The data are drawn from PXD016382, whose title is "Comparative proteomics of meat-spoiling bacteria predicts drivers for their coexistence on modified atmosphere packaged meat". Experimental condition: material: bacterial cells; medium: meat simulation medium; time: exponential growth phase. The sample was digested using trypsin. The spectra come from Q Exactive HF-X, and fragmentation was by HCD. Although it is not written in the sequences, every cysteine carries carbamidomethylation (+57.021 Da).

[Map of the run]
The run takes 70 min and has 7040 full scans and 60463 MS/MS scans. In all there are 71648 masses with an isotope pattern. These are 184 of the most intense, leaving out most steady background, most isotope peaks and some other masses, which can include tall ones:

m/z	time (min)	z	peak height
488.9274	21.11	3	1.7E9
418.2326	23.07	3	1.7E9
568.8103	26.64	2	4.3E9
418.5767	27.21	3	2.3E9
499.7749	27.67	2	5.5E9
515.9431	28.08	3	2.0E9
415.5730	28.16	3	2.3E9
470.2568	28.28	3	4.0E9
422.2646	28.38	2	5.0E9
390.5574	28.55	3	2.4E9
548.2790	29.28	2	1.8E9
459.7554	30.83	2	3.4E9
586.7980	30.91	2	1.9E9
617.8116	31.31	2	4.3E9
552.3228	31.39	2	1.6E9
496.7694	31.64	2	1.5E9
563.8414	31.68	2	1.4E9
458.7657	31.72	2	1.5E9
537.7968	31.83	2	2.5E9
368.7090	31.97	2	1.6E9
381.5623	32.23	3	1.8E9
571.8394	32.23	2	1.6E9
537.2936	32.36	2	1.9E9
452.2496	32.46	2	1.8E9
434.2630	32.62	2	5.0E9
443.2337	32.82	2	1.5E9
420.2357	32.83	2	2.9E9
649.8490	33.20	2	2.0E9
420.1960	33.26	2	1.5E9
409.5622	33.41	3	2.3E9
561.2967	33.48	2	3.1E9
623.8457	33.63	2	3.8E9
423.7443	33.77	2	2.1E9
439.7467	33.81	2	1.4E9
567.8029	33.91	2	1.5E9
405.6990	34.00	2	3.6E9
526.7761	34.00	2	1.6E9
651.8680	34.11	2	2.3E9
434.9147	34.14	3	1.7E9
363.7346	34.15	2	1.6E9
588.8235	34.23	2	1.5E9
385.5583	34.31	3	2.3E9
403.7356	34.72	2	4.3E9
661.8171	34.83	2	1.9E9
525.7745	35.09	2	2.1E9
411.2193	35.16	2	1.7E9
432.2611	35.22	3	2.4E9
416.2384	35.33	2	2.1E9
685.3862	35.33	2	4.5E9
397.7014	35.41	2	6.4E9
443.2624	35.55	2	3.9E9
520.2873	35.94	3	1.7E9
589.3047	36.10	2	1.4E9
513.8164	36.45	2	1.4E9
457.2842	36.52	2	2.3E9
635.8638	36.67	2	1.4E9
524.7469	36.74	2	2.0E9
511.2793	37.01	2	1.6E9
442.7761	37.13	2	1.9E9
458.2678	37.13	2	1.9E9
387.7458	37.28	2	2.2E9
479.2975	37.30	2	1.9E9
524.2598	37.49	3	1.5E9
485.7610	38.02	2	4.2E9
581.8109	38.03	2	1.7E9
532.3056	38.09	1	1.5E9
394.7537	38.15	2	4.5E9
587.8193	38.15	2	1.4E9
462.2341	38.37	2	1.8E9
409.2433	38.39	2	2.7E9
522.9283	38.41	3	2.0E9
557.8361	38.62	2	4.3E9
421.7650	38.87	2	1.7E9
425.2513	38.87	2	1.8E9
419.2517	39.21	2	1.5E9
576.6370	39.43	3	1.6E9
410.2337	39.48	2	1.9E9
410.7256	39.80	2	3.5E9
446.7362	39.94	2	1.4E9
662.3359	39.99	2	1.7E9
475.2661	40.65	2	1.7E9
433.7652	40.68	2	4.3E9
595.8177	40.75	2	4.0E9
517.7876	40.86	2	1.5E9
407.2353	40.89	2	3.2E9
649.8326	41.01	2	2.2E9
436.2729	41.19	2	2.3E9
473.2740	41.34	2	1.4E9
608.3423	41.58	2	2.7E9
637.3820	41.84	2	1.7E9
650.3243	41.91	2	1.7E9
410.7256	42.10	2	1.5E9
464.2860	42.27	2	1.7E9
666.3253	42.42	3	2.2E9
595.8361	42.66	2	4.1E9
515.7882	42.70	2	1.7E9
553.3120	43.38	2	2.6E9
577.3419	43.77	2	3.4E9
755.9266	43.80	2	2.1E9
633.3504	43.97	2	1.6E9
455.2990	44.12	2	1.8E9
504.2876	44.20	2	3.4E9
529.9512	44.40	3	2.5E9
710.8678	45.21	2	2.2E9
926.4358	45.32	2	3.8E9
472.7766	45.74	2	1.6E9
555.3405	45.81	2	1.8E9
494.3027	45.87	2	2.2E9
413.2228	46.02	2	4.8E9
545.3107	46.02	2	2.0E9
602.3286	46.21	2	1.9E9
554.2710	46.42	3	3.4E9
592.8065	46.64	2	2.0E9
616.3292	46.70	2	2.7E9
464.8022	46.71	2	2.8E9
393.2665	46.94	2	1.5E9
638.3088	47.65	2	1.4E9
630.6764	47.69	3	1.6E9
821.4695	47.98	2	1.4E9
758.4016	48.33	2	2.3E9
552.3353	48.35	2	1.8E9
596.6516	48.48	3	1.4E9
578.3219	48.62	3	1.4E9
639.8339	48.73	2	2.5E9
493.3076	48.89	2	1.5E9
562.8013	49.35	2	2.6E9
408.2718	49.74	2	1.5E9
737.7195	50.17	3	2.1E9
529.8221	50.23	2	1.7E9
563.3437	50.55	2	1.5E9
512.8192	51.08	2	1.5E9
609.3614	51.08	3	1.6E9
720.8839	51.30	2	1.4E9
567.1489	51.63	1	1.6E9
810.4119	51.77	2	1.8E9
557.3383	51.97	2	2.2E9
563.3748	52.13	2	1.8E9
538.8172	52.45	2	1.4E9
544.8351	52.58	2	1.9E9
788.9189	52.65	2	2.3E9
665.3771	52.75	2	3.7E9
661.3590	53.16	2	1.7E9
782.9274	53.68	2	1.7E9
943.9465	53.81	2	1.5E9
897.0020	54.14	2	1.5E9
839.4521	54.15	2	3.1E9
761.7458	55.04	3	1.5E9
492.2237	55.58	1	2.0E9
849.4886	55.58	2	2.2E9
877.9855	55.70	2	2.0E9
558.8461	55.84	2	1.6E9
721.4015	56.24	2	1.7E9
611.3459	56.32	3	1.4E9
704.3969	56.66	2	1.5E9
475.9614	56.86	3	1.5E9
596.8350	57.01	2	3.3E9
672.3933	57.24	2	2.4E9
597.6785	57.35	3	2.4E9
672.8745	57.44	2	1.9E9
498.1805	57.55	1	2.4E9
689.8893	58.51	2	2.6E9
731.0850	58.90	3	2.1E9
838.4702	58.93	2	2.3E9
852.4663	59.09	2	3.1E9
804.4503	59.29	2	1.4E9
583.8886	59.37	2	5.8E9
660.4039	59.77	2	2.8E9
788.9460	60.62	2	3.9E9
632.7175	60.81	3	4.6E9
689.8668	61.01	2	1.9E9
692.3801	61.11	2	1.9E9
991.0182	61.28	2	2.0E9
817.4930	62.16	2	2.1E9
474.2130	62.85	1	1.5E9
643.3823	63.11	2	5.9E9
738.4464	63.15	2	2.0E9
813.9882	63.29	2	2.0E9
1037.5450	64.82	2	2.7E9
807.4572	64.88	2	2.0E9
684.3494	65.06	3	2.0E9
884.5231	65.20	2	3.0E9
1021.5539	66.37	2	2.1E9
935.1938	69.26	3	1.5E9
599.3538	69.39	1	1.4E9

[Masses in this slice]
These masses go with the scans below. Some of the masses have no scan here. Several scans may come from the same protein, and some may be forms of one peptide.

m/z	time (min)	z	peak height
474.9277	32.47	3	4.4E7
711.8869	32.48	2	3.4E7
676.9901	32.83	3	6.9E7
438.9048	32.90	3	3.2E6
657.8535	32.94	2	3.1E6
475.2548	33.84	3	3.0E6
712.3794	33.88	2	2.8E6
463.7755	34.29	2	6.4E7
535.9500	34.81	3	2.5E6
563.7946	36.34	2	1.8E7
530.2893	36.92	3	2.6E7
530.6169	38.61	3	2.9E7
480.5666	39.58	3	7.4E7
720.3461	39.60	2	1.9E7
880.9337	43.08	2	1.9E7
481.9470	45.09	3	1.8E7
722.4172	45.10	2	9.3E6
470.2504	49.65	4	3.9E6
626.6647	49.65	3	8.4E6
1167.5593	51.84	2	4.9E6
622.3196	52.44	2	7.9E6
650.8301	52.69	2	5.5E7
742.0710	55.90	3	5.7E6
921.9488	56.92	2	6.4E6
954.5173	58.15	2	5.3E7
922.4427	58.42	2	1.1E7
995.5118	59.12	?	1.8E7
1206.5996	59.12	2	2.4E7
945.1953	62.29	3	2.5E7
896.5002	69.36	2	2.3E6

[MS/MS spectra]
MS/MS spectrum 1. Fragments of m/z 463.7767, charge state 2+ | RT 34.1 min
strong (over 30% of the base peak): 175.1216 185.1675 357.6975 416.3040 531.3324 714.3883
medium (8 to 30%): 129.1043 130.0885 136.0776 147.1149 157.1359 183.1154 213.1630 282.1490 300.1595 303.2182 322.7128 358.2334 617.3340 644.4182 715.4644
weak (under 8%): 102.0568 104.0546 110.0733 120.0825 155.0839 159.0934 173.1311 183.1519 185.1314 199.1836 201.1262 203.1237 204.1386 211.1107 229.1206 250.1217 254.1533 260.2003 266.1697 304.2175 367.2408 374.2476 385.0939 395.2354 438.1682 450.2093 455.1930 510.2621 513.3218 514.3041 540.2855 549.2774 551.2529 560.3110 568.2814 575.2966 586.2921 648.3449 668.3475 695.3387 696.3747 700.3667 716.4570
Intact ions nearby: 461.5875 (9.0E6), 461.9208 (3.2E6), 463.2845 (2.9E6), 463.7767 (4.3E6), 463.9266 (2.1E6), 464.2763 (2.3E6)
Peak assignments: {"357.6975": "y7++", "714.3883": "y7", "185.1675": "a2", "617.3340": "y6", "129.1043": "y1-H2O", "147.1149": "y1", "213.1630": "b2", "130.0885": "y1-NH3", "367.2408": "b4", "568.2814": "internal-PGGENL", "560.3110": "y5", "455.1930": "internal-PGGEN", "102.0568": "immonium E", "260.2003": "y2", "374.2476": "y3", "696.3747": "y7-H2O"}
First choice: VLPGGENLK (high, 98%)
Protein: 2,3-bisphosphoglycerate-dependent phosphoglycerate mutase (gpmA, A0A1D2LKI9)

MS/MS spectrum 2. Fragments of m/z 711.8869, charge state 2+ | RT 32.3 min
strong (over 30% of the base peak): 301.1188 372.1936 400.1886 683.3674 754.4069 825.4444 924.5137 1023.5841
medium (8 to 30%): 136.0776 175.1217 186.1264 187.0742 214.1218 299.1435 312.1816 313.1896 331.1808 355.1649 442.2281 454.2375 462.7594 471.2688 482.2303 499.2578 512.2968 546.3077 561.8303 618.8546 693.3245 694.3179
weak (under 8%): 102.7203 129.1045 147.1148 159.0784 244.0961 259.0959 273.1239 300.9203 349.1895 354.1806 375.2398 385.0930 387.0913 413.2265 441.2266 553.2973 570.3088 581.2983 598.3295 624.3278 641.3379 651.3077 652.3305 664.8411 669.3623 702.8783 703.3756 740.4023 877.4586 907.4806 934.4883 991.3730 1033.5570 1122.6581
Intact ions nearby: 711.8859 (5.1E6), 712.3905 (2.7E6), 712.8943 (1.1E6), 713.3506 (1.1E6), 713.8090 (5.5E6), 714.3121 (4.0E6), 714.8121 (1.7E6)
Peak assignments: {"924.5137": "y9", "825.4444": "y8", "1023.5841": "y10", "400.1886": "b4", "301.1188": "b3", "754.4069": "y7", "683.3674": "y6", "372.1936": "a4", "499.2578": "b5", "546.3077": "y5", "175.1217": "y1", "512.2968": "y10++", "187.0742": "b2", "313.1896": "internal-NVV", "482.2303": "b5-NH3", "462.7594": "y9++", "186.1264": "internal-NV-CO", "214.1218": "internal-NV", "618.8546": "y12++", "561.8303": "y11++", "703.3756": "prec-NH3++", "598.3295": "b6", "702.8783": "prec-H2O++", "273.1239": "a3", "413.2265": "y8++", "1122.6581": "y11", "669.3623": "b7", "877.4586": "b9", "740.4023": "b8", "159.0784": "a2", "934.4883": "b10", "907.4806": "y9-NH3", "581.2983": "b6-NH3", "244.0961": "internal-EN", "375.2398": "y3"}
First choice: GENVVVAAHGNSLR (high, 99%)
Protein: 2,3-bisphosphoglycerate-dependent phosphoglycerate mutase (gpmA, A0A1D2LKI9)

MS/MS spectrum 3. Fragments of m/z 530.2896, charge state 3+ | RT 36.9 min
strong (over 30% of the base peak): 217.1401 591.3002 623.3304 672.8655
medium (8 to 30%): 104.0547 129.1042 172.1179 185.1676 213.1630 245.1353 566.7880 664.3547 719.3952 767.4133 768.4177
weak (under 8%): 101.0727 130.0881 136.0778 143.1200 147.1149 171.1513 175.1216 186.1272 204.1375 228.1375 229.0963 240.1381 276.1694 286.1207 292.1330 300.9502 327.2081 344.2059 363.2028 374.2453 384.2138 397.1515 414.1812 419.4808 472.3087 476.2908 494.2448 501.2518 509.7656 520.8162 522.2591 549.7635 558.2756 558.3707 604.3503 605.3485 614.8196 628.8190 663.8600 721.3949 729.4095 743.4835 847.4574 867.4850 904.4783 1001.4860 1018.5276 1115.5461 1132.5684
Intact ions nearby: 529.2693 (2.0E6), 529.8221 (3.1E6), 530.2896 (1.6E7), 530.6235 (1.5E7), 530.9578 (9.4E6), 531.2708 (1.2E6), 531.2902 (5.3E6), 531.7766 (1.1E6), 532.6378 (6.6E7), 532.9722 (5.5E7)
Peak assignments: {"217.1401": "a2", "591.3002": "y5", "672.8655": "y12++", "623.3304": "y11++", "185.1676": "internal-IV-CO", "566.7880": "y10++", "245.1353": "b2", "104.0547": "immonium M", "213.1630": "internal-IV", "719.3952": "y6", "664.3547": "y12-NH3++", "558.2756": "y10-NH3++", "904.4783": "y8", "509.7656": "y9++", "729.4095": "y13++", "1132.5684": "y10", "175.1216": "y1", "614.8196": "y11-NH3++", "1018.5276": "y9", "1115.5461": "y10-NH3", "344.2059": "b3", "363.2028": "y3", "228.1375": "internal-LN", "276.1694": "y2", "663.8600": "y12-H2O++", "847.4574": "y7", "229.0963": "internal-NN", "501.2518": "y9-NH3++", "327.2081": "internal-VLN", "494.2448": "y4", "414.1812": "internal-NNGQ", "286.1207": "internal-NNG", "101.0727": "immonium Q"}
First choice: MIVLNNGQKPMSTR (high, 99%)
Protein: DUF262 domain-containing protein (CNY62_09885, A0A291KHV5)

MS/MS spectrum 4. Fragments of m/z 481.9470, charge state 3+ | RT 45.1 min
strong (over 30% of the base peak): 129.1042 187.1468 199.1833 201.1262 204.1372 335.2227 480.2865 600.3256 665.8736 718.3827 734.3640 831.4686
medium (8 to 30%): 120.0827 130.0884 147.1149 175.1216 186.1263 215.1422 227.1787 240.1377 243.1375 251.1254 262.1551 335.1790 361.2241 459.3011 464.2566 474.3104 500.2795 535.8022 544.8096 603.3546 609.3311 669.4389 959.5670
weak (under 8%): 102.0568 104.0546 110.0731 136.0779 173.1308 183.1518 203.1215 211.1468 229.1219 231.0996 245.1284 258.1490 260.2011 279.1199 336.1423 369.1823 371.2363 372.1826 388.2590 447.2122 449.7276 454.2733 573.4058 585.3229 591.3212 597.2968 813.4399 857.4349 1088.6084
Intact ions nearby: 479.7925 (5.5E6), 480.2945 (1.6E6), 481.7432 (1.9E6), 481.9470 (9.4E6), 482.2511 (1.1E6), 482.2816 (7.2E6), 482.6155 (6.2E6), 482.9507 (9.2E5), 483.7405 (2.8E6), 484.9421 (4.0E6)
Peak assignments: {"199.1833": "a2", "600.3256": "y10-H2O++", "718.3827": "y6", "201.1262": "internal-LD-CO", "831.4686": "y7", "665.8736": "y11++", "480.2865": "y8++", "361.2241": "y3", "603.3546": "y5", "609.3311": "y10++", "215.1422": "internal-IE-CO", "474.3104": "y4", "240.1377": "internal-EK-H2O", "227.1787": "b2", "262.1551": "y2", "544.8096": "y9++", "175.1216": "y1", "243.1375": "internal-IE", "959.5670": "y8", "535.8022": "y9-H2O++", "500.2795": "internal-IEEK", "1088.6084": "y9", "258.1490": "internal-EK", "245.1284": "y2-NH3", "229.1219": "internal-LD", "372.1826": "internal-IEE", "102.0568": "immonium E", "371.2363": "internal-EKL"}
First choice: IIEEKLDEIVSR (high, 99%)
Protein: DUF262 domain-containing protein (CNY62_09885, A0A291KHV5)

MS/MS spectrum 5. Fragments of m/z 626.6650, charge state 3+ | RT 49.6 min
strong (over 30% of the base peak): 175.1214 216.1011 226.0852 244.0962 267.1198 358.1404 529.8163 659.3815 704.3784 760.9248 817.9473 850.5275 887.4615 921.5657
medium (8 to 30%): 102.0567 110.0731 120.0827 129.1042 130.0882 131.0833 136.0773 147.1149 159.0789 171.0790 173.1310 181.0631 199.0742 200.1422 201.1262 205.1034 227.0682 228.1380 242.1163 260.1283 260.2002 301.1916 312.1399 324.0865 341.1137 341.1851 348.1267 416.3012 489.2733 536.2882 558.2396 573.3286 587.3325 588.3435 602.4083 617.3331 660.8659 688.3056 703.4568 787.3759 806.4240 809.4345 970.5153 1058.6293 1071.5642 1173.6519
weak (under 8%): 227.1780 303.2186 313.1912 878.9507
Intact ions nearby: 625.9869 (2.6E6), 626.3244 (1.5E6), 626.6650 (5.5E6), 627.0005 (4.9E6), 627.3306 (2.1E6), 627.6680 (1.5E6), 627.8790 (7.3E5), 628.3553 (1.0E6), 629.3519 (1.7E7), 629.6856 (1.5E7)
Peak assignments: {"704.3784": "y12++", "817.9473": "y14++", "244.0962": "b2", "216.1011": "a2", "760.9248": "y13++", "175.1214": "y1", "850.5275": "y7", "529.8163": "y9++", "921.5657": "y8", "226.0852": "b2-H2O", "358.1404": "b3", "660.8659": "y11++", "703.4568": "y6", "120.0827": "immonium F", "173.1310": "internal-IS-CO", "110.0731": "immonium H", "809.4345": "y14-NH3++", "200.1422": "y3-NH3++", "201.1262": "internal-IS", "102.0567": "immonium E", "602.4083": "y5", "587.3325": "y10++", "228.1380": "internal-NI", "1058.6293": "y9", "416.3012": "y3", "341.1137": "b3-NH3", "227.0682": "b2-NH3", "688.3056": "b6-NH3", "1173.6519": "y10", "303.2186": "y2"}
First choice: NENISFDHAFTSVLKR (high, 99%)
Protein: 2,3-bisphosphoglycerate-dependent phosphoglycerate mutase (gpmA, A0A1D2LKI9)

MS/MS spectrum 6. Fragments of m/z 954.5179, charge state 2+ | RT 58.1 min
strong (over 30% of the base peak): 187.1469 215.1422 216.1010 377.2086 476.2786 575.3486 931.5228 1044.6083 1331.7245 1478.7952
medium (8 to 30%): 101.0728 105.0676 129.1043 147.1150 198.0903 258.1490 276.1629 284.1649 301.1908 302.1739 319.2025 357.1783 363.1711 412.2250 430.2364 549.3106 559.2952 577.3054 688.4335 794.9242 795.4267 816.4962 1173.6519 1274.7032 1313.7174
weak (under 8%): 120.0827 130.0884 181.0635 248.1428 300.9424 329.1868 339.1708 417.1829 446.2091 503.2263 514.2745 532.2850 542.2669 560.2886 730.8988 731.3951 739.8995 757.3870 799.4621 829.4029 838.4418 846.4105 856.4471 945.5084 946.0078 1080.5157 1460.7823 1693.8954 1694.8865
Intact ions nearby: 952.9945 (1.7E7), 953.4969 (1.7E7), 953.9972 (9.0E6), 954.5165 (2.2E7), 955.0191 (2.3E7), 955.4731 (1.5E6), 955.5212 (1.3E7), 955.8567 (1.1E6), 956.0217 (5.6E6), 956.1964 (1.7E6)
Peak assignments: {"187.1469": "a2", "215.1422": "b2", "377.2086": "y3", "1331.7245": "y12", "216.1010": "internal-SQ", "476.2786": "y4", "575.3486": "y5", "1478.7952": "y13", "1044.6083": "y9", "931.5228": "y8", "1173.6519": "y10", "412.2250": "b4-H2O", "1274.7032": "y11", "147.1150": "y1", "430.2364": "b4", "816.4962": "y7", "577.3054": "b5", "101.0728": "immonium Q", "363.1711": "internal-SQF", "302.1739": "b3", "276.1629": "y2", "688.4335": "y6", "284.1649": "b3-H2O", "559.2952": "b5-H2O", "549.3106": "a5", "258.1490": "y2-H2O", "795.4267": "y14-H2O++ isotope", "129.1043": "y1-H2O", "1313.7174": "y12-H2O", "794.9242": "y14-H2O++", "198.0903": "internal-SQ-H2O", "120.0827": "immonium F", "838.4418": "y15-H2O++", "130.0884": "y1-NH3", "946.0078": "prec-NH3++", "1694.8865": "y15 isotope", "731.3951": "y13-NH3++", "846.4105": "b8-H2O", "799.4621": "y7-NH3", "1693.8954": "y15", "1460.7823": "y13-H2O", "730.8988": "y13-H2O++", "329.1868": "internal-LSQ", "739.8995": "y13++", "945.5084": "prec-H2O++"}
First choice: TLSQFGTELDQIVVTEK (high, 99%)
Protein: DUF262 domain-containing protein (CNY62_09885, A0A291KHV5)

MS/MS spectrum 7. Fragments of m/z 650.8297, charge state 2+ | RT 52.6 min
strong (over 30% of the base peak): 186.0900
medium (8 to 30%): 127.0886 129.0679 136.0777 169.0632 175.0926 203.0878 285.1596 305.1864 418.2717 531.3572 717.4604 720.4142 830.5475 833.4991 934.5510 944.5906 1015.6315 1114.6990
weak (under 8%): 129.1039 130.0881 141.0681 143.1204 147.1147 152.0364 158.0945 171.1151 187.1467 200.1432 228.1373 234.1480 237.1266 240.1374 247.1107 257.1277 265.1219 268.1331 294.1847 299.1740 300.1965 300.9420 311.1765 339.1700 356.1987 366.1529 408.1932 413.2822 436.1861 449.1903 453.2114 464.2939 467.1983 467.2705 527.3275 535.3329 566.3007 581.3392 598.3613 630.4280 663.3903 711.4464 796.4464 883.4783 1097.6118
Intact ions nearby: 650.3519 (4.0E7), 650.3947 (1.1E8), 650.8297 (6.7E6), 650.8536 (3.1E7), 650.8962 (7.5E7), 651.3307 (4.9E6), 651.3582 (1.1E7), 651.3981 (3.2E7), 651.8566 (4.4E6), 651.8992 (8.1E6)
Peak assignments: {"186.0900": "b3", "136.0777": "immonium Y", "129.0679": "b2", "796.4464": "y6", "883.4783": "y7", "158.0945": "a3"}
First choice: GAGTMSPYTFLR (medium, 80%)
Protein: Glycine--tRNA ligase alpha subunit (glyQ, A0A1D2K7X4), if the peptide is right

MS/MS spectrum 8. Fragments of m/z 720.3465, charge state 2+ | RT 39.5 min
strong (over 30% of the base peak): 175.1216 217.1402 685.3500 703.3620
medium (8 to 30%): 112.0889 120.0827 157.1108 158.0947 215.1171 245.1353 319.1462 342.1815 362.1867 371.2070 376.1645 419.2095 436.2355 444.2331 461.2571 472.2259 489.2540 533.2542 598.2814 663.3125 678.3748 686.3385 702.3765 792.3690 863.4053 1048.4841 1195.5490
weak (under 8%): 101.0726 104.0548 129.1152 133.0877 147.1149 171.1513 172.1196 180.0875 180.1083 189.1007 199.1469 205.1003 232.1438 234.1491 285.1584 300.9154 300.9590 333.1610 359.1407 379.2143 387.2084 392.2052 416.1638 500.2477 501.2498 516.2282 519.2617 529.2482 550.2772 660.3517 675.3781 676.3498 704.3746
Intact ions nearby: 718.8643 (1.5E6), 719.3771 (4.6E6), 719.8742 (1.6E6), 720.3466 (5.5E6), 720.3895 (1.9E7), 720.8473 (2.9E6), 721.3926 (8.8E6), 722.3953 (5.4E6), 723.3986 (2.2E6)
Peak assignments: {"217.1402": "a2", "245.1353": "b2", "1048.4841": "y9", "120.0827": "immonium F", "863.4053": "y7", "1195.5490": "y10", "598.2814": "y10++", "663.3125": "y5", "792.3690": "y6", "371.2070": "y3", "104.0548": "immonium M", "234.1491": "y2", "333.1610": "internal-FGQ", "500.2477": "y4", "516.2282": "y9-NH3++", "392.2052": "b3", "147.1149": "y1", "101.0726": "immonium Q"}
First choice: MLFGQAEYEHSK (high, 99%)
Protein: Glycine--tRNA ligase alpha subunit (glyQ, A0A1D2K7X4)

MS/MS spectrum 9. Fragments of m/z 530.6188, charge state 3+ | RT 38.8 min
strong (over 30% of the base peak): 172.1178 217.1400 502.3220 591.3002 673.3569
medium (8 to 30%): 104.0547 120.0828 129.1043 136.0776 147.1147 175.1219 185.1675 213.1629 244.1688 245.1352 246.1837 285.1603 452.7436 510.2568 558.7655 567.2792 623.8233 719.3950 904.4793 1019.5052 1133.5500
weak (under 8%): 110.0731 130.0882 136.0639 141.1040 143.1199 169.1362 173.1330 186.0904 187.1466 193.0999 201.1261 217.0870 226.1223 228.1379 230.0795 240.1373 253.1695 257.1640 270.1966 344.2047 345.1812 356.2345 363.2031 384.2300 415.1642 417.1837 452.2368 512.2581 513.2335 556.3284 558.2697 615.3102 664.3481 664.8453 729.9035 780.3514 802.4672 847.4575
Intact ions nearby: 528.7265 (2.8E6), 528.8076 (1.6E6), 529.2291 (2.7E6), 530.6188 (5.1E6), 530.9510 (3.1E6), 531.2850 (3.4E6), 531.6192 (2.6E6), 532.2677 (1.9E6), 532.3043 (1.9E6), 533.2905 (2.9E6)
Against scan 3, the neutral mass is about 0.99 Da heavier. The peaks in common include that scan's b2, b3, y1, y3, y5, y6, y7 and y8. Shifted by that mass, divided by the ion's charge: that scan's y9 to 1019.5052, y9++ to 510.2568, y10 to 1133.5500, y10++ to 567.2792, y11++ to 623.8233.
Peak assignments: {"217.1400": "a2", "591.3002": "y5", "673.3569": "y12++", "623.8233": "y11++", "567.2792": "y10++", "245.1352": "b2", "185.1675": "internal-IV-CO", "104.0547": "immonium M", "510.2568": "y9++", "213.1629": "internal-IV", "452.7436": "y8++", "175.1219": "y1", "904.4793": "y8", "719.3950": "y6", "1133.5500": "y10", "558.7655": "y10-NH3++", "1019.5052": "y9", "344.2047": "b3", "729.9035": "y13++", "257.1640": "internal-QK", "664.8453": "y12-NH3++", "558.2697": "y10-H2O++", "615.3102": "y11-NH3++", "363.2031": "y3", "664.3481": "y12-H2O++", "228.1379": "internal-LN", "847.4575": "y7", "186.0904": "internal-GQ", "417.1837": "internal-PMST", "230.0795": "internal-NN(+0.98)", "415.1642": "internal-NN(+0.98)GQ"}
First choice: MIVLNN(+0.98)GQKPMSTR (high, 99%)
Protein: DUF262 domain-containing protein (CNY62_09885, A0A291KHV5)

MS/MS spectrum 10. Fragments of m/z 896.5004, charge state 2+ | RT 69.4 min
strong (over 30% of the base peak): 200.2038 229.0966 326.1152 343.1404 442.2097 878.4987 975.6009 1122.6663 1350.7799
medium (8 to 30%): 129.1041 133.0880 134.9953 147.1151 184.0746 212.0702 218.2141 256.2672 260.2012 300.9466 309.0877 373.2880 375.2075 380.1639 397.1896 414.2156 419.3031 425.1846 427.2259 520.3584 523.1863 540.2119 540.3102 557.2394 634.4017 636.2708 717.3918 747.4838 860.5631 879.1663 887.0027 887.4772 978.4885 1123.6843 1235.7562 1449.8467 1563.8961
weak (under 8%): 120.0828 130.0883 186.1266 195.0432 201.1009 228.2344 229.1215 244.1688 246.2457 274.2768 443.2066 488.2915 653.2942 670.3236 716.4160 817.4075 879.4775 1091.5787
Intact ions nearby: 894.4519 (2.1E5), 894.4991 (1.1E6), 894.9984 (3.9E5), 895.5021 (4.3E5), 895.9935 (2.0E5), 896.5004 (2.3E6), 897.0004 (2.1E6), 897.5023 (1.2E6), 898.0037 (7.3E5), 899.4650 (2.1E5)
Peak assignments: {"229.0966": "b2", "343.1404": "b3", "1350.7799": "y11", "1122.6663": "y9", "975.6009": "y8", "442.2097": "b4", "326.1152": "b3-NH3", "212.0702": "b2-NH3", "1235.7562": "y10", "147.1151": "y1", "634.4017": "y5", "860.5631": "y7", "260.2012": "y2", "747.4838": "y6", "540.2119": "b5-NH3", "1449.8467": "y12", "414.2156": "a4", "887.4772": "prec-H2O++", "373.2880": "y3", "520.3584": "y4", "557.2394": "b5", "375.2075": "internal-LNF", "425.1846": "b4-NH3", "129.1041": "y1-H2O", "1563.8961": "y13", "120.0828": "immonium F", "653.2942": "b6-NH3", "229.1215": "internal-DL", "488.2915": "internal-LLNF", "130.0883": "y1-NH3", "670.3236": "b6", "817.4075": "b7", "716.4160": "y12-H2O++", "201.1009": "a2"}
First choice: NNNVDLFDLLNFILK (high, 99%)
Protein: DUF262 domain-containing protein (CNY62_09885, A0A291KHV5)

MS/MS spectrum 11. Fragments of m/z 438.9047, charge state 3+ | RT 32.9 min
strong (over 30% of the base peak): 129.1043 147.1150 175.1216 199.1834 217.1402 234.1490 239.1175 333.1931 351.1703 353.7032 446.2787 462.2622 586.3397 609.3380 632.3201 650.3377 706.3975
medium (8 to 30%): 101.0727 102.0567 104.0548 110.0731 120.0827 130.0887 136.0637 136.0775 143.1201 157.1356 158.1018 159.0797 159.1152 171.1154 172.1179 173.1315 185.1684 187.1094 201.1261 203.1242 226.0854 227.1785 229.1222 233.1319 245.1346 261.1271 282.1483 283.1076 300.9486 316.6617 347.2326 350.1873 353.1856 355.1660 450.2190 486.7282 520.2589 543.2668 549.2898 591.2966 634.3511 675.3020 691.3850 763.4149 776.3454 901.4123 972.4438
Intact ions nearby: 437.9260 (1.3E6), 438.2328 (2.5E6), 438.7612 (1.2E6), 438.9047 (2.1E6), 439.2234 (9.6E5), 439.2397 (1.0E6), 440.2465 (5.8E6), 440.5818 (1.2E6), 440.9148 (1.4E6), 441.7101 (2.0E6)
Peak assignments: {"446.2787": "y4", "175.1216": "y1", "333.1931": "y3", "706.3975": "y6", "239.1175": "b2", "353.7032": "y6++", "591.2966": "b6-H2O", "110.0731": "immonium H", "136.0775": "immonium Y", "520.2589": "b5-H2O"}
First choice: THPTTAPYLSAR (high, 99%)
Protein: Putative regulator of WalRK (walI, A0A1D2K426)

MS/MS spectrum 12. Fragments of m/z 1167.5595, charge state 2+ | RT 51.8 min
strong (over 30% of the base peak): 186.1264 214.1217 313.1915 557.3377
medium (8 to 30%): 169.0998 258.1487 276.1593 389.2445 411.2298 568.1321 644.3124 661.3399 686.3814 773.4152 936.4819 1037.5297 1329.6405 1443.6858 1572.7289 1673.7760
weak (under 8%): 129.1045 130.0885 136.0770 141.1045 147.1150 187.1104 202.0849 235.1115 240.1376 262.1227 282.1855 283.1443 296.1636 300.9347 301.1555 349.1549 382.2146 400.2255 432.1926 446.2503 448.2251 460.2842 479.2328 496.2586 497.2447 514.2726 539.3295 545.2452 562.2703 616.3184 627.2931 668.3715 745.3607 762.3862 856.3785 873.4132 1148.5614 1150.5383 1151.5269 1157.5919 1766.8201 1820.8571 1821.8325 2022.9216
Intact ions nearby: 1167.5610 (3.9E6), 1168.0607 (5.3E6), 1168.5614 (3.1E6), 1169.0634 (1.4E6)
Peak assignments: {"557.3377": "y5", "214.1217": "b2", "186.1264": "a2", "313.1915": "b3", "773.4152": "y7", "1037.5297": "y9", "276.1593": "y2", "661.3399": "b6", "936.4819": "y8", "1443.6858": "y12", "1673.7760": "y14", "1329.6405": "y11", "389.2445": "y3", "258.1487": "y2-H2O", "686.3814": "y6", "1572.7289": "y13", "169.0998": "internal-PA", "644.3124": "b6-NH3", "411.2298": "internal-EPAI", "400.2255": "b4", "147.1150": "y1", "301.1555": "internal-VSN", "496.2586": "b5-H2O", "668.3715": "y6-H2O", "202.0849": "internal-SN", "349.1549": "internal-SNF", "1820.8571": "y15", "283.1443": "internal-VSN-H2O", "382.2146": "b4-H2O", "187.1104": "internal-VS", "141.1045": "internal-PA-CO", "497.2447": "b5-NH3", "539.3295": "y5-H2O", "460.2842": "y4", "282.1855": "internal-PAI", "745.3607": "b7-NH3", "129.1045": "y1-H2O", "448.2251": "internal-VSNF", "514.2726": "b5", "762.3862": "b7", "136.0770": "immonium Y", "1151.5269": "b10-NH3", "262.1227": "internal-NF", "296.1636": "b3-NH3", "1148.5614": "y10-H2O", "1150.5383": "b10-H2O", "130.0885": "y1-NH3"}
First choice: NVVSNFTENYETYSEPAIEK (high, 99%)
Protein: DUF262 domain-containing protein (CNY62_09885, A0A291KHV5)

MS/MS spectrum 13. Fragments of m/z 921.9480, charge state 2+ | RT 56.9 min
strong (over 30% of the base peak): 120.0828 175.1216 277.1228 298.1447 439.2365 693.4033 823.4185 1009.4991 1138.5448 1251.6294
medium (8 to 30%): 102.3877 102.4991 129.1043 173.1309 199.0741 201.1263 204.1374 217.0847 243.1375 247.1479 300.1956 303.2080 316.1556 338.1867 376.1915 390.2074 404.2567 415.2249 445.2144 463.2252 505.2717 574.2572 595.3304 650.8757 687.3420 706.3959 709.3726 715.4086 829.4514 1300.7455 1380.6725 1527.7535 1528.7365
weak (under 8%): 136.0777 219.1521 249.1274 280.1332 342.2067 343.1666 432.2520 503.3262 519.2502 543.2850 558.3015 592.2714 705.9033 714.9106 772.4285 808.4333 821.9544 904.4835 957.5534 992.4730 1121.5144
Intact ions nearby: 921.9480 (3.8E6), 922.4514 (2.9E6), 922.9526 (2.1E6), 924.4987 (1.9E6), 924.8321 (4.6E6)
Peak assignments: {"1009.4991": "y8", "1138.5448": "y9", "175.1216": "y1", "1251.6294": "y10", "823.4185": "y7", "277.1228": "internal-FE", "120.0828": "immonium F", "298.1447": "b3-H2O", "439.2365": "y3", "1380.6725": "y11", "201.1263": "internal-VT", "445.2144": "b4-H2O", "316.1556": "b3", "709.3726": "y6", "199.0741": "b2-H2O", "574.2572": "b5-H2O", "595.3304": "y5", "1527.7535": "y12", "217.0847": "b2", "338.1867": "y2", "173.1309": "internal-VT-CO", "390.2074": "internal-FEL", "687.3420": "b6-H2O", "243.1375": "internal-EL", "463.2252": "b4", "376.1915": "internal-VFE", "247.1479": "internal-VF", "592.2714": "b5", "992.4730": "y8-NH3", "519.2502": "internal-FELE", "1121.5144": "y9-NH3", "136.0777": "immonium Y", "219.1521": "internal-VF-CO", "249.1274": "internal-FE-CO"}
First choice: ESVFELEWNNGVTYR (high, 99%)
Protein: Glycine--tRNA ligase alpha subunit (glyQ, A0A1D2K7X4)

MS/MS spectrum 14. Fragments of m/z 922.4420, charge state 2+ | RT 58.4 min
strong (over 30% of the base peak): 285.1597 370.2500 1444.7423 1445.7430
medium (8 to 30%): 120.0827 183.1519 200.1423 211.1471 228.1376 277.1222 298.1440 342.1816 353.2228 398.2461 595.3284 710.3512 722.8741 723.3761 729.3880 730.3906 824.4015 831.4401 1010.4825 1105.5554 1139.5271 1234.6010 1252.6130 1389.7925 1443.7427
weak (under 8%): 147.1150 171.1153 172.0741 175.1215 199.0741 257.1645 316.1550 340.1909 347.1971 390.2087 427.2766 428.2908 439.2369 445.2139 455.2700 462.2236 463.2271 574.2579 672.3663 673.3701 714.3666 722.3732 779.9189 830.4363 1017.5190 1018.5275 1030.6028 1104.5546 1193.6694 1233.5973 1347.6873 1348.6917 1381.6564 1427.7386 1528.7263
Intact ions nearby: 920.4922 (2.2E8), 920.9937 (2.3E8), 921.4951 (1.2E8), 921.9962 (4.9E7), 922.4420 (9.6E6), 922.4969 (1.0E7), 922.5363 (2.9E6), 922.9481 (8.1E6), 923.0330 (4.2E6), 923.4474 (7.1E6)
Relative to scan 13, this peptide measures about 0.99 Da heavier. The peaks in common include scan 13's b3, b4, y1, y3 and y5. Moved by the same mass: that scan's y6 to 710.3512, y7 to 824.4015, y8 to 1010.4825, y9 to 1139.5271, y10 to 1252.6130.
Peak assignments: {"1010.4825": "y8", "1139.5271": "y9", "595.3284": "y5", "824.4015": "y7", "1234.6010": "y10-H2O", "1252.6130": "y10", "298.1440": "b3-H2O", "120.0827": "immonium F", "710.3512": "y6", "439.2369": "y3", "316.1550": "b3", "1381.6564": "y11", "445.2139": "b4-H2O", "463.2271": "b4", "199.0741": "b2-H2O", "574.2579": "b5-H2O", "1528.7263": "y12", "175.1215": "y1", "390.2087": "internal-FEL"}
First choice: ESVFELEWNN(+0.98)GVTYR (high, 98%)
Protein: Glycine--tRNA ligase alpha subunit (glyQ, A0A1D2K7X4)

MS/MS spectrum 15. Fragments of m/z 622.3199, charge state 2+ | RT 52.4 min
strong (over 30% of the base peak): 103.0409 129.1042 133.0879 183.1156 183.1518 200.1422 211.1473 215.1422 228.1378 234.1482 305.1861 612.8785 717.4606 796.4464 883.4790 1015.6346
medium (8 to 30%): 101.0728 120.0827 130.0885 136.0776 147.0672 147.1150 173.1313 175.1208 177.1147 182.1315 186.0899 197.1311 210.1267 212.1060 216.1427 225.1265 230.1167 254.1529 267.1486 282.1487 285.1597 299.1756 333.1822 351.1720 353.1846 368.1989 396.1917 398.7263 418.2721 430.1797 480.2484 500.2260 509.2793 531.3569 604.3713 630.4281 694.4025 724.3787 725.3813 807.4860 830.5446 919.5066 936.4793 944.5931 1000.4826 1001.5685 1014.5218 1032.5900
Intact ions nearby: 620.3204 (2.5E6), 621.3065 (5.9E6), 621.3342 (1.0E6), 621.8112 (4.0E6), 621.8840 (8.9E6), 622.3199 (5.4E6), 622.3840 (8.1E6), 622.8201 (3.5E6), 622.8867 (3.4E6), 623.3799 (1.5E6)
Peak assignments: {"796.4464": "y6", "883.4790": "y7", "230.1167": "b3", "1014.5218": "y8", "136.0776": "immonium Y", "120.0827": "immonium F", "398.7263": "y6++", "101.0728": "a2", "212.1060": "b3-H2O", "430.1797": "b5-H2O", "175.1208": "y1"}
First choice: AGTMSPYTFLR (medium, 80%)
Protein: Glycine--tRNA ligase alpha subunit (glyQ, A0A1D2K7X4), if the peptide is right

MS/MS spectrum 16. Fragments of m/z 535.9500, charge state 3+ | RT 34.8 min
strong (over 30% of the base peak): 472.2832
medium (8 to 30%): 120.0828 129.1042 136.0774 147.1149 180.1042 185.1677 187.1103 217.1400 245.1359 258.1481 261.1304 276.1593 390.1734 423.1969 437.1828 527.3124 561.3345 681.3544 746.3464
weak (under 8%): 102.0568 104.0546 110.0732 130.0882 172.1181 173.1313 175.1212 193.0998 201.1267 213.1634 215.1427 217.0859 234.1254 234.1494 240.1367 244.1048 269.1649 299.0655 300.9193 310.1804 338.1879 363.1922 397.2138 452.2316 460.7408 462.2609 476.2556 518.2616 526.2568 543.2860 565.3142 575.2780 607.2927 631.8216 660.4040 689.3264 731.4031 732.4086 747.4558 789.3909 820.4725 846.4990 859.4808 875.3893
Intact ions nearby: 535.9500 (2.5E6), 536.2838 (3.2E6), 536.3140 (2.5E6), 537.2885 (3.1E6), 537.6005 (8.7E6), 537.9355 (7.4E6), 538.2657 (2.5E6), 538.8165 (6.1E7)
Relative to scan 9, the neutral mass is about 15.99 Da heavier. Recurring here: that scan's b2 and y1. Shifted by that mass, divided by the ion's charge: that scan's y5 to 607.2927, y8++ to 460.7408, y9++ to 518.2616, y10++ to 575.2780, y11++ to 631.8216.
Peak assignments: {"217.1400": "a2", "245.1359": "b2", "681.3544": "y12++", "104.0546": "immonium M", "575.2780": "y10++", "631.8216": "y11++", "452.2316": "y8-NH3++", "518.2616": "y9++", "607.2927": "y5", "175.1212": "y1", "460.7408": "y8++"}
First choice: MIVLNN(+0.98)GQKPM(+15.99)STR (medium, 80%)
Protein: DUF262 domain-containing protein (CNY62_09885, A0A291KHV5), if the peptide is right

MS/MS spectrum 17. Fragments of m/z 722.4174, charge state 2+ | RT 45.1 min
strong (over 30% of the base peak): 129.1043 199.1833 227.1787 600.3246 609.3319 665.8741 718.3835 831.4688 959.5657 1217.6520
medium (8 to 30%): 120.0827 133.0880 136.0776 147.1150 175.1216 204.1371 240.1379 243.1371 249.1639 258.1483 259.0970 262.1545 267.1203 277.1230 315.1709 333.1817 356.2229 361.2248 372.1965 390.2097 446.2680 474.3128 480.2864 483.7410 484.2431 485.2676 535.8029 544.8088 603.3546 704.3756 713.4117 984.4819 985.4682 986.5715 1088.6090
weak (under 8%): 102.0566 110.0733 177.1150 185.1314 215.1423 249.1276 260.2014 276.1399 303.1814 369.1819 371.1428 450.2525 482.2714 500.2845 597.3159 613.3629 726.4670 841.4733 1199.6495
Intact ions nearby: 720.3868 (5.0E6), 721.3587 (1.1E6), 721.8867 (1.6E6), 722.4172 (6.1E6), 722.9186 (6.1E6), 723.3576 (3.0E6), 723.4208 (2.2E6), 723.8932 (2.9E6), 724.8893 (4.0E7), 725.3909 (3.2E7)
The same neutral mass as scan 4, at another charge and at about the same time. Shared peaks include that scan's y6, y7, y8, y8++, y9, y9++, y10++ and y11++.
Peak assignments: {"199.1833": "a2", "831.4688": "y7", "227.1787": "b2", "1217.6520": "y10", "718.3835": "y6", "600.3246": "y10-H2O++", "665.8741": "y11++", "609.3319": "y10++", "959.5657": "y8", "1088.6090": "y9", "603.3546": "y5", "356.2229": "b3", "240.1379": "internal-EK-H2O", "175.1216": "y1", "480.2864": "y8++", "544.8088": "y9++", "243.1371": "internal-IE", "485.2676": "b4", "361.2248": "y3", "474.3128": "y4", "262.1545": "y2", "713.4117": "prec-H2O++", "535.8029": "y9-H2O++", "258.1483": "internal-EK", "259.0970": "internal-EE", "613.3629": "b5", "102.0566": "immonium E", "1199.6495": "y10-H2O", "215.1423": "internal-IE-CO", "841.4733": "b7"}
First choice: IIEEKLDEIVSR (high, 99%)
Protein: DUF262 domain-containing protein (CNY62_09885, A0A291KHV5)

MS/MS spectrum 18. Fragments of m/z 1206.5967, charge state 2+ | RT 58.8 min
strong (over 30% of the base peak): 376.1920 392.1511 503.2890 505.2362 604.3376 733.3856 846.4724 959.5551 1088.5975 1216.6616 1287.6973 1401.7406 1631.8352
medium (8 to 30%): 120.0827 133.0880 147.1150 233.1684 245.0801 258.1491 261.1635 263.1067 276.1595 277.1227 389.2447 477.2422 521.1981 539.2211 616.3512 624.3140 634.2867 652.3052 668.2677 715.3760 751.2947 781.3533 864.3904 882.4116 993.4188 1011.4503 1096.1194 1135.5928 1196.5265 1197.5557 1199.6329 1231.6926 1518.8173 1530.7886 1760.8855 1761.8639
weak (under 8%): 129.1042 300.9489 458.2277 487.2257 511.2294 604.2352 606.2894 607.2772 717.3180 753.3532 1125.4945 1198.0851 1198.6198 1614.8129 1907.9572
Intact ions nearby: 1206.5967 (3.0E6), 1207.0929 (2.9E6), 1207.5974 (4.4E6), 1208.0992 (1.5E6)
Peak assignments: {"733.3856": "y6", "604.3376": "y5", "392.1511": "internal-FDE", "1401.7406": "y12", "846.4724": "y7", "959.5551": "y8", "1216.6616": "y10", "1631.8352": "y14", "376.1920": "b3", "1287.6973": "y11", "503.2890": "y4", "1088.5975": "y9", "505.2362": "b4", "233.1684": "a2", "1530.7886": "y13", "539.2211": "internal-FDEF", "245.0801": "internal-DE", "276.1595": "y2", "120.0827": "immonium F", "1760.8855": "y15", "261.1635": "b2", "521.1981": "internal-DEFE", "277.1227": "internal-EF", "1196.5265": "b10", "389.2447": "y3", "652.3052": "b5", "258.1491": "y2-H2O", "624.3140": "a5", "781.3533": "b6", "477.2422": "a4", "864.3904": "b7-H2O", "1199.6329": "y10-NH3", "147.1150": "y1", "715.3760": "y6-H2O", "1011.4503": "b8", "263.1067": "internal-FD", "129.1042": "y1-H2O", "458.2277": "internal-IETN", "1907.9572": "y16", "753.3532": "a6", "1125.4945": "b9", "1198.0851": "prec-NH3++", "487.2257": "b4-H2O", "1614.8129": "y14-NH3"}
First choice: IFDEFETENAQELIETNIEK (high, 99%)
Protein: DUF262 domain-containing protein (CNY62_09885, A0A291KHV5)

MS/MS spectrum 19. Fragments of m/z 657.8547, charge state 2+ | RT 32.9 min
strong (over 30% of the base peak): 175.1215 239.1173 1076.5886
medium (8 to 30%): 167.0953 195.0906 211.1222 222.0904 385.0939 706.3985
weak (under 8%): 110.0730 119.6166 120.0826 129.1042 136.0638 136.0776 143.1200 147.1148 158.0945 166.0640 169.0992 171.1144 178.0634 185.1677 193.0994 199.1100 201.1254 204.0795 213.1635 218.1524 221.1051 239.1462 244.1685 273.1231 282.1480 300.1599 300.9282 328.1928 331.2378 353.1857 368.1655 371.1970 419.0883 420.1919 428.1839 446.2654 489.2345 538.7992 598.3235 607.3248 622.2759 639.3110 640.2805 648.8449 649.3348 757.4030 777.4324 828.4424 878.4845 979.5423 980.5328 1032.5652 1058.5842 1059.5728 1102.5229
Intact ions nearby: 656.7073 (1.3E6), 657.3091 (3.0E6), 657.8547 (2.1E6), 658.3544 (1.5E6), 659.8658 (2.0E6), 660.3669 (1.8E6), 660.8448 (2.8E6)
Same neutral mass as scan 11, at another charge and at about the same time. Recurring here: scan 11's b2, y1 and y6.
Peak assignments: {"1076.5886": "y10", "239.1173": "b2", "175.1215": "y1", "706.3985": "y6", "211.1222": "a2", "538.7992": "y10++", "878.4845": "y8", "110.0730": "immonium H", "979.5423": "y9", "1058.5842": "y10-H2O", "777.4324": "y7", "648.8449": "prec-H2O++", "199.1100": "internal-PT", "221.1051": "b2-H2O", "598.3235": "y11-H2O++", "649.3348": "prec-NH3++", "158.0945": "y1-NH3", "136.0776": "immonium Y", "300.1599": "internal-PTT", "171.1144": "internal-PT-CO", "201.1254": "internal-LS", "169.0992": "internal-AP", "607.3248": "y11++", "371.1970": "internal-PTTA", "282.1480": "internal-PTT-H2O"}
First choice: THPTTAPYLSAR (high, 99%)
Protein: Putative regulator of WalRK (walI, A0A1D2K426)

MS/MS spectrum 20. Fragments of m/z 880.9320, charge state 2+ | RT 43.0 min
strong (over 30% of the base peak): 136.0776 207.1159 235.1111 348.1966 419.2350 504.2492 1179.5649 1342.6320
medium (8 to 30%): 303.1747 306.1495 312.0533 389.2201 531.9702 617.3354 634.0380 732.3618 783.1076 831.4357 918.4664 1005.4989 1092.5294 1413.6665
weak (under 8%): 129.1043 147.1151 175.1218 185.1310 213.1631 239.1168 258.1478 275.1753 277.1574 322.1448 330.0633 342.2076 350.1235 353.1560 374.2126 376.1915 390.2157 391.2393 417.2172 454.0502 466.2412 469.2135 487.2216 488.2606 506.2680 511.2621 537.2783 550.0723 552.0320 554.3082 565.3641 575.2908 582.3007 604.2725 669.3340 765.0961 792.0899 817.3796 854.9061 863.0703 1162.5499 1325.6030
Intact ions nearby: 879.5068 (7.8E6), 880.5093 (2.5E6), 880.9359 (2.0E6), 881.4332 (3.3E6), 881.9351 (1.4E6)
Peak assignments: {"348.1966": "b3", "235.1111": "b2", "1179.5649": "y11", "207.1159": "a2", "419.2350": "b4", "504.2492": "y4", "136.0776": "immonium Y", "1342.6320": "y12", "1092.5294": "y10", "732.3618": "y6", "389.2201": "y3", "1005.4989": "y9", "617.3354": "y5", "918.4664": "y8", "1413.6665": "y13", "831.4357": "y7", "391.2393": "a4", "554.3082": "a5", "185.1310": "internal-LA", "582.3007": "b5", "275.1753": "y2", "487.2216": "y4-NH3", "1162.5499": "y11-NH3", "147.1151": "y1", "322.1448": "internal-AYS", "277.1574": "internal-YL", "129.1043": "y1-H2O", "258.1478": "y2-NH3", "669.3340": "b6", "511.2621": "internal-YLAY", "1325.6030": "y12-NH3"}
First choice: AYLAYSSSSVDIDNQK (high, 99%)
Protein: DUF262 domain-containing protein (CNY62_09885, A0A291KHV5)

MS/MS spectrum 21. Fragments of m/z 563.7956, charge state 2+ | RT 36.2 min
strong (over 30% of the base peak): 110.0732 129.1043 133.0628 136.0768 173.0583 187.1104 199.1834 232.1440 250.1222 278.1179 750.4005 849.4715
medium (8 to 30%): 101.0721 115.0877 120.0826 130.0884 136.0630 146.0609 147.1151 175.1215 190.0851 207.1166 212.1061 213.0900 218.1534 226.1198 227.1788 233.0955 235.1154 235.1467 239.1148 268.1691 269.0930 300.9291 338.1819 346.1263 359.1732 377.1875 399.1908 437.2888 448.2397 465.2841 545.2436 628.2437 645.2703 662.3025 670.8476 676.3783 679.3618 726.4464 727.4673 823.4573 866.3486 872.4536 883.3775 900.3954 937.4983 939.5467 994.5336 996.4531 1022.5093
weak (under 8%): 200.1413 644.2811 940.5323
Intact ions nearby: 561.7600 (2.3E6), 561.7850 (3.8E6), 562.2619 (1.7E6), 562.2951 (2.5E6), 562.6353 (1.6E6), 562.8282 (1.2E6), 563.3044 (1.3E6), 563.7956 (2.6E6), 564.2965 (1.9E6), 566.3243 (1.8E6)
Peak assignments: {"250.1222": "a2", "750.4005": "y6", "849.4715": "y7", "136.0768": "immonium Y", "278.1179": "b2", "377.1875": "b3", "175.1215": "y1", "545.2436": "b5-NH3", "679.3618": "y5", "359.1732": "b3-H2O"}
First choice: NYVANNIYR (fairly high, 85%)
Protein: Putative regulator of WalRK (walI, A0A1D2K426)

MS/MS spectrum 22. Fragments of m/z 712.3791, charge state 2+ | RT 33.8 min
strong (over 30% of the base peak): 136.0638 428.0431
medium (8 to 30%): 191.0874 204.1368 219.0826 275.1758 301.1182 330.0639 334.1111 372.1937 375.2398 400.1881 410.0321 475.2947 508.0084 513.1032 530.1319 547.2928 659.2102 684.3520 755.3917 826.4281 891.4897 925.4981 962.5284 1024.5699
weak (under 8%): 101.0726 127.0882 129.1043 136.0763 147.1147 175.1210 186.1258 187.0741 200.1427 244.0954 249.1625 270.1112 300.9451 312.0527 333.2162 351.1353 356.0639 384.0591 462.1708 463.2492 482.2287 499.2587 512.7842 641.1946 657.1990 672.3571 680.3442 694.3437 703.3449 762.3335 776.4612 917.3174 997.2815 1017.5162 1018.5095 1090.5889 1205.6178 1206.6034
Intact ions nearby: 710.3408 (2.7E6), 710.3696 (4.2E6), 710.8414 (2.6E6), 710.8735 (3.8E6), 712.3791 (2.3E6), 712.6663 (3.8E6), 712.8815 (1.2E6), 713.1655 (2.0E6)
Compared with scan 2, this peptide measures about 0.98 Da heavier. Recurring here: that scan's b2, b3, b4, b5, y1 and y3. Moved by the same mass: that scan's y5 to 547.2928, y6 to 684.3520, y7 to 755.3917, y8 to 826.4281, y9 to 925.4981.
Peak assignments: {"925.4981": "y9", "826.4281": "y8", "400.1881": "b4", "301.1182": "b3", "1024.5699": "y10", "375.2398": "y3", "372.1937": "a4", "755.3917": "y7", "684.3520": "y6", "547.2928": "y5", "499.2587": "b5", "187.0741": "b2", "175.1210": "y1", "512.7842": "y10++", "463.2492": "y9++", "482.2287": "b5-NH3"}
First choice: GENVVVAAHGN(+0.98)SLR (high, 98%)
Protein: 2,3-bisphosphoglycerate-dependent phosphoglycerate mutase (gpmA, A0A1D2LKI9)

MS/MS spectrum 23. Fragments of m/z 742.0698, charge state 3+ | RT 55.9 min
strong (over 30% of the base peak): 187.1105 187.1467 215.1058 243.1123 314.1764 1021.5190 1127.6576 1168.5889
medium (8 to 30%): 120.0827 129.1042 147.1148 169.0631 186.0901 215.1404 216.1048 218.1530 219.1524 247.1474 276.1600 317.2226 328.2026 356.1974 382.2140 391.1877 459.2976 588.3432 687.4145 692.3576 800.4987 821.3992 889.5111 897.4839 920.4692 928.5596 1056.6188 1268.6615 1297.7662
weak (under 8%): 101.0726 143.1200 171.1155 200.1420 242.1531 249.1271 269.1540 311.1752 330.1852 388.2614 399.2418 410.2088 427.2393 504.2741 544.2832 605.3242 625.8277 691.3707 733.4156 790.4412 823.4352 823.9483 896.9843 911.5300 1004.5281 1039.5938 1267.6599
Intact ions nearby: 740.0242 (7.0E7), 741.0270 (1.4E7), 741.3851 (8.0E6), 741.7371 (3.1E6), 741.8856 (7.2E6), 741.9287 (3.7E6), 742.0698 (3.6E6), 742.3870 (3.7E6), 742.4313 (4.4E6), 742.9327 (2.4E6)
Peak assignments: {"187.1467": "a2", "218.1530": "y2", "215.1404": "b2", "120.0827": "immonium F", "147.1148": "y1", "129.1042": "y1-H2O", "897.4839": "y16++ isotope", "889.5111": "y8", "790.4412": "y7", "691.3707": "y6", "101.0726": "immonium Q", "1004.5281": "y18++", "200.1420": "y2-H2O", "896.9843": "y16++"}
First choice: TLSQFGTELDQIVVTEKDAK selected as M+2 (fairly high, 90%)
Protein: DUF262 domain-containing protein (CNY62_09885, A0A291KHV5)

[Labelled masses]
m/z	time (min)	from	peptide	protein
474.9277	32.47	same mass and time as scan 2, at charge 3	GENVVVAAHGNSLR	gpmA
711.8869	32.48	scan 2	GENVVVAAHGNSLR	gpmA
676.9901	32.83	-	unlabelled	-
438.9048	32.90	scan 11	THPTTAPYLSAR	walI
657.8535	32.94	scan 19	THPTTAPYLSAR	walI
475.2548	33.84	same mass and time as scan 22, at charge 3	GENVVVAAHGN(+0.98)SLR	gpmA
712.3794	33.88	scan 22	GENVVVAAHGN(+0.98)SLR	gpmA
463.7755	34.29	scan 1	VLPGGENLK	gpmA
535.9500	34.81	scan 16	MIVLNN(+0.98)GQKPM(+15.99)STR (uncertain)	DUF262 domain-containing protein (A0A291KHV5), if the peptide is right
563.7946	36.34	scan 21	NYVANNIYR	walI
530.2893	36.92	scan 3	MIVLNNGQKPMSTR	DUF262 domain-containing protein (A0A291KHV5)
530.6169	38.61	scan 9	MIVLNN(+0.98)GQKPMSTR	DUF262 domain-containing protein (A0A291KHV5)
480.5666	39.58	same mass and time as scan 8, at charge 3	MLFGQAEYEHSK	glyQ
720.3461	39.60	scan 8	MLFGQAEYEHSK	glyQ
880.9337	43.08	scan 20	AYLAYSSSSVDIDNQK	DUF262 domain-containing protein (A0A291KHV5)
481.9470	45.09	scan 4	IIEEKLDEIVSR	DUF262 domain-containing protein (A0A291KHV5)
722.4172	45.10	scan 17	IIEEKLDEIVSR	DUF262 domain-containing protein (A0A291KHV5)
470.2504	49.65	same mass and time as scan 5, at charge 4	NENISFDHAFTSVLKR	gpmA
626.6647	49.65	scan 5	NENISFDHAFTSVLKR	gpmA
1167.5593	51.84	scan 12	NVVSNFTENYETYSEPAIEK	DUF262 domain-containing protein (A0A291KHV5)
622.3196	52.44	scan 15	AGTMSPYTFLR (uncertain)	glyQ, if the peptide is right
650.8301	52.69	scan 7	GAGTMSPYTFLR (uncertain)	glyQ, if the peptide is right
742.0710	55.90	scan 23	TLSQFGTELDQIVVTEKDAK selected as M+2	DUF262 domain-containing protein (A0A291KHV5)
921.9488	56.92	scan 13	ESVFELEWNNGVTYR	glyQ
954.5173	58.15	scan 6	TLSQFGTELDQIVVTEK	DUF262 domain-containing protein (A0A291KHV5)
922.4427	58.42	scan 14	ESVFELEWNN(+0.98)GVTYR	glyQ
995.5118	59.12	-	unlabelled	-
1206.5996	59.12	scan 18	IFDEFETENAQELIETNIEK	DUF262 domain-containing protein (A0A291KHV5)
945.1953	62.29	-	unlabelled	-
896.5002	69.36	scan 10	NNNVDLFDLLNFILK	DUF262 domain-containing protein (A0A291KHV5)

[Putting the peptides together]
- Scans 1, 2, 5 and 22: 3 peptides of 2,3-bisphosphoglycerate-dependent phosphoglycerate mutase (gpmA, A0A1D2LKI9). These scans cover residues 44-59, 144-152 and 173-186 of its 228 residues.
- Scans 3, 4, 6, 9, 10, 12, 17, 18, 20 and 23: 8 peptides of DUF262 domain-containing protein (CNY62_09885, A0A291KHV5). These scans cover residues 76-95, 142-155, 165-184, 200-227, 236-250 and 321-340 of its 351 residues. Scan 16 may belong here too.
- Scans 8, 13 and 14: 2 peptides of Glycine--tRNA ligase alpha subunit (glyQ, A0A1D2K7X4). These scans cover residues 172-198 of its 291 residues. Scans 7 and 15 may belong here too.
- Scans 11, 19 and 21: 2 peptides of Putative regulator of WalRK (walI, A0A1D2K426). These scans cover residues 60-71 and 117-125 of its 271 residues.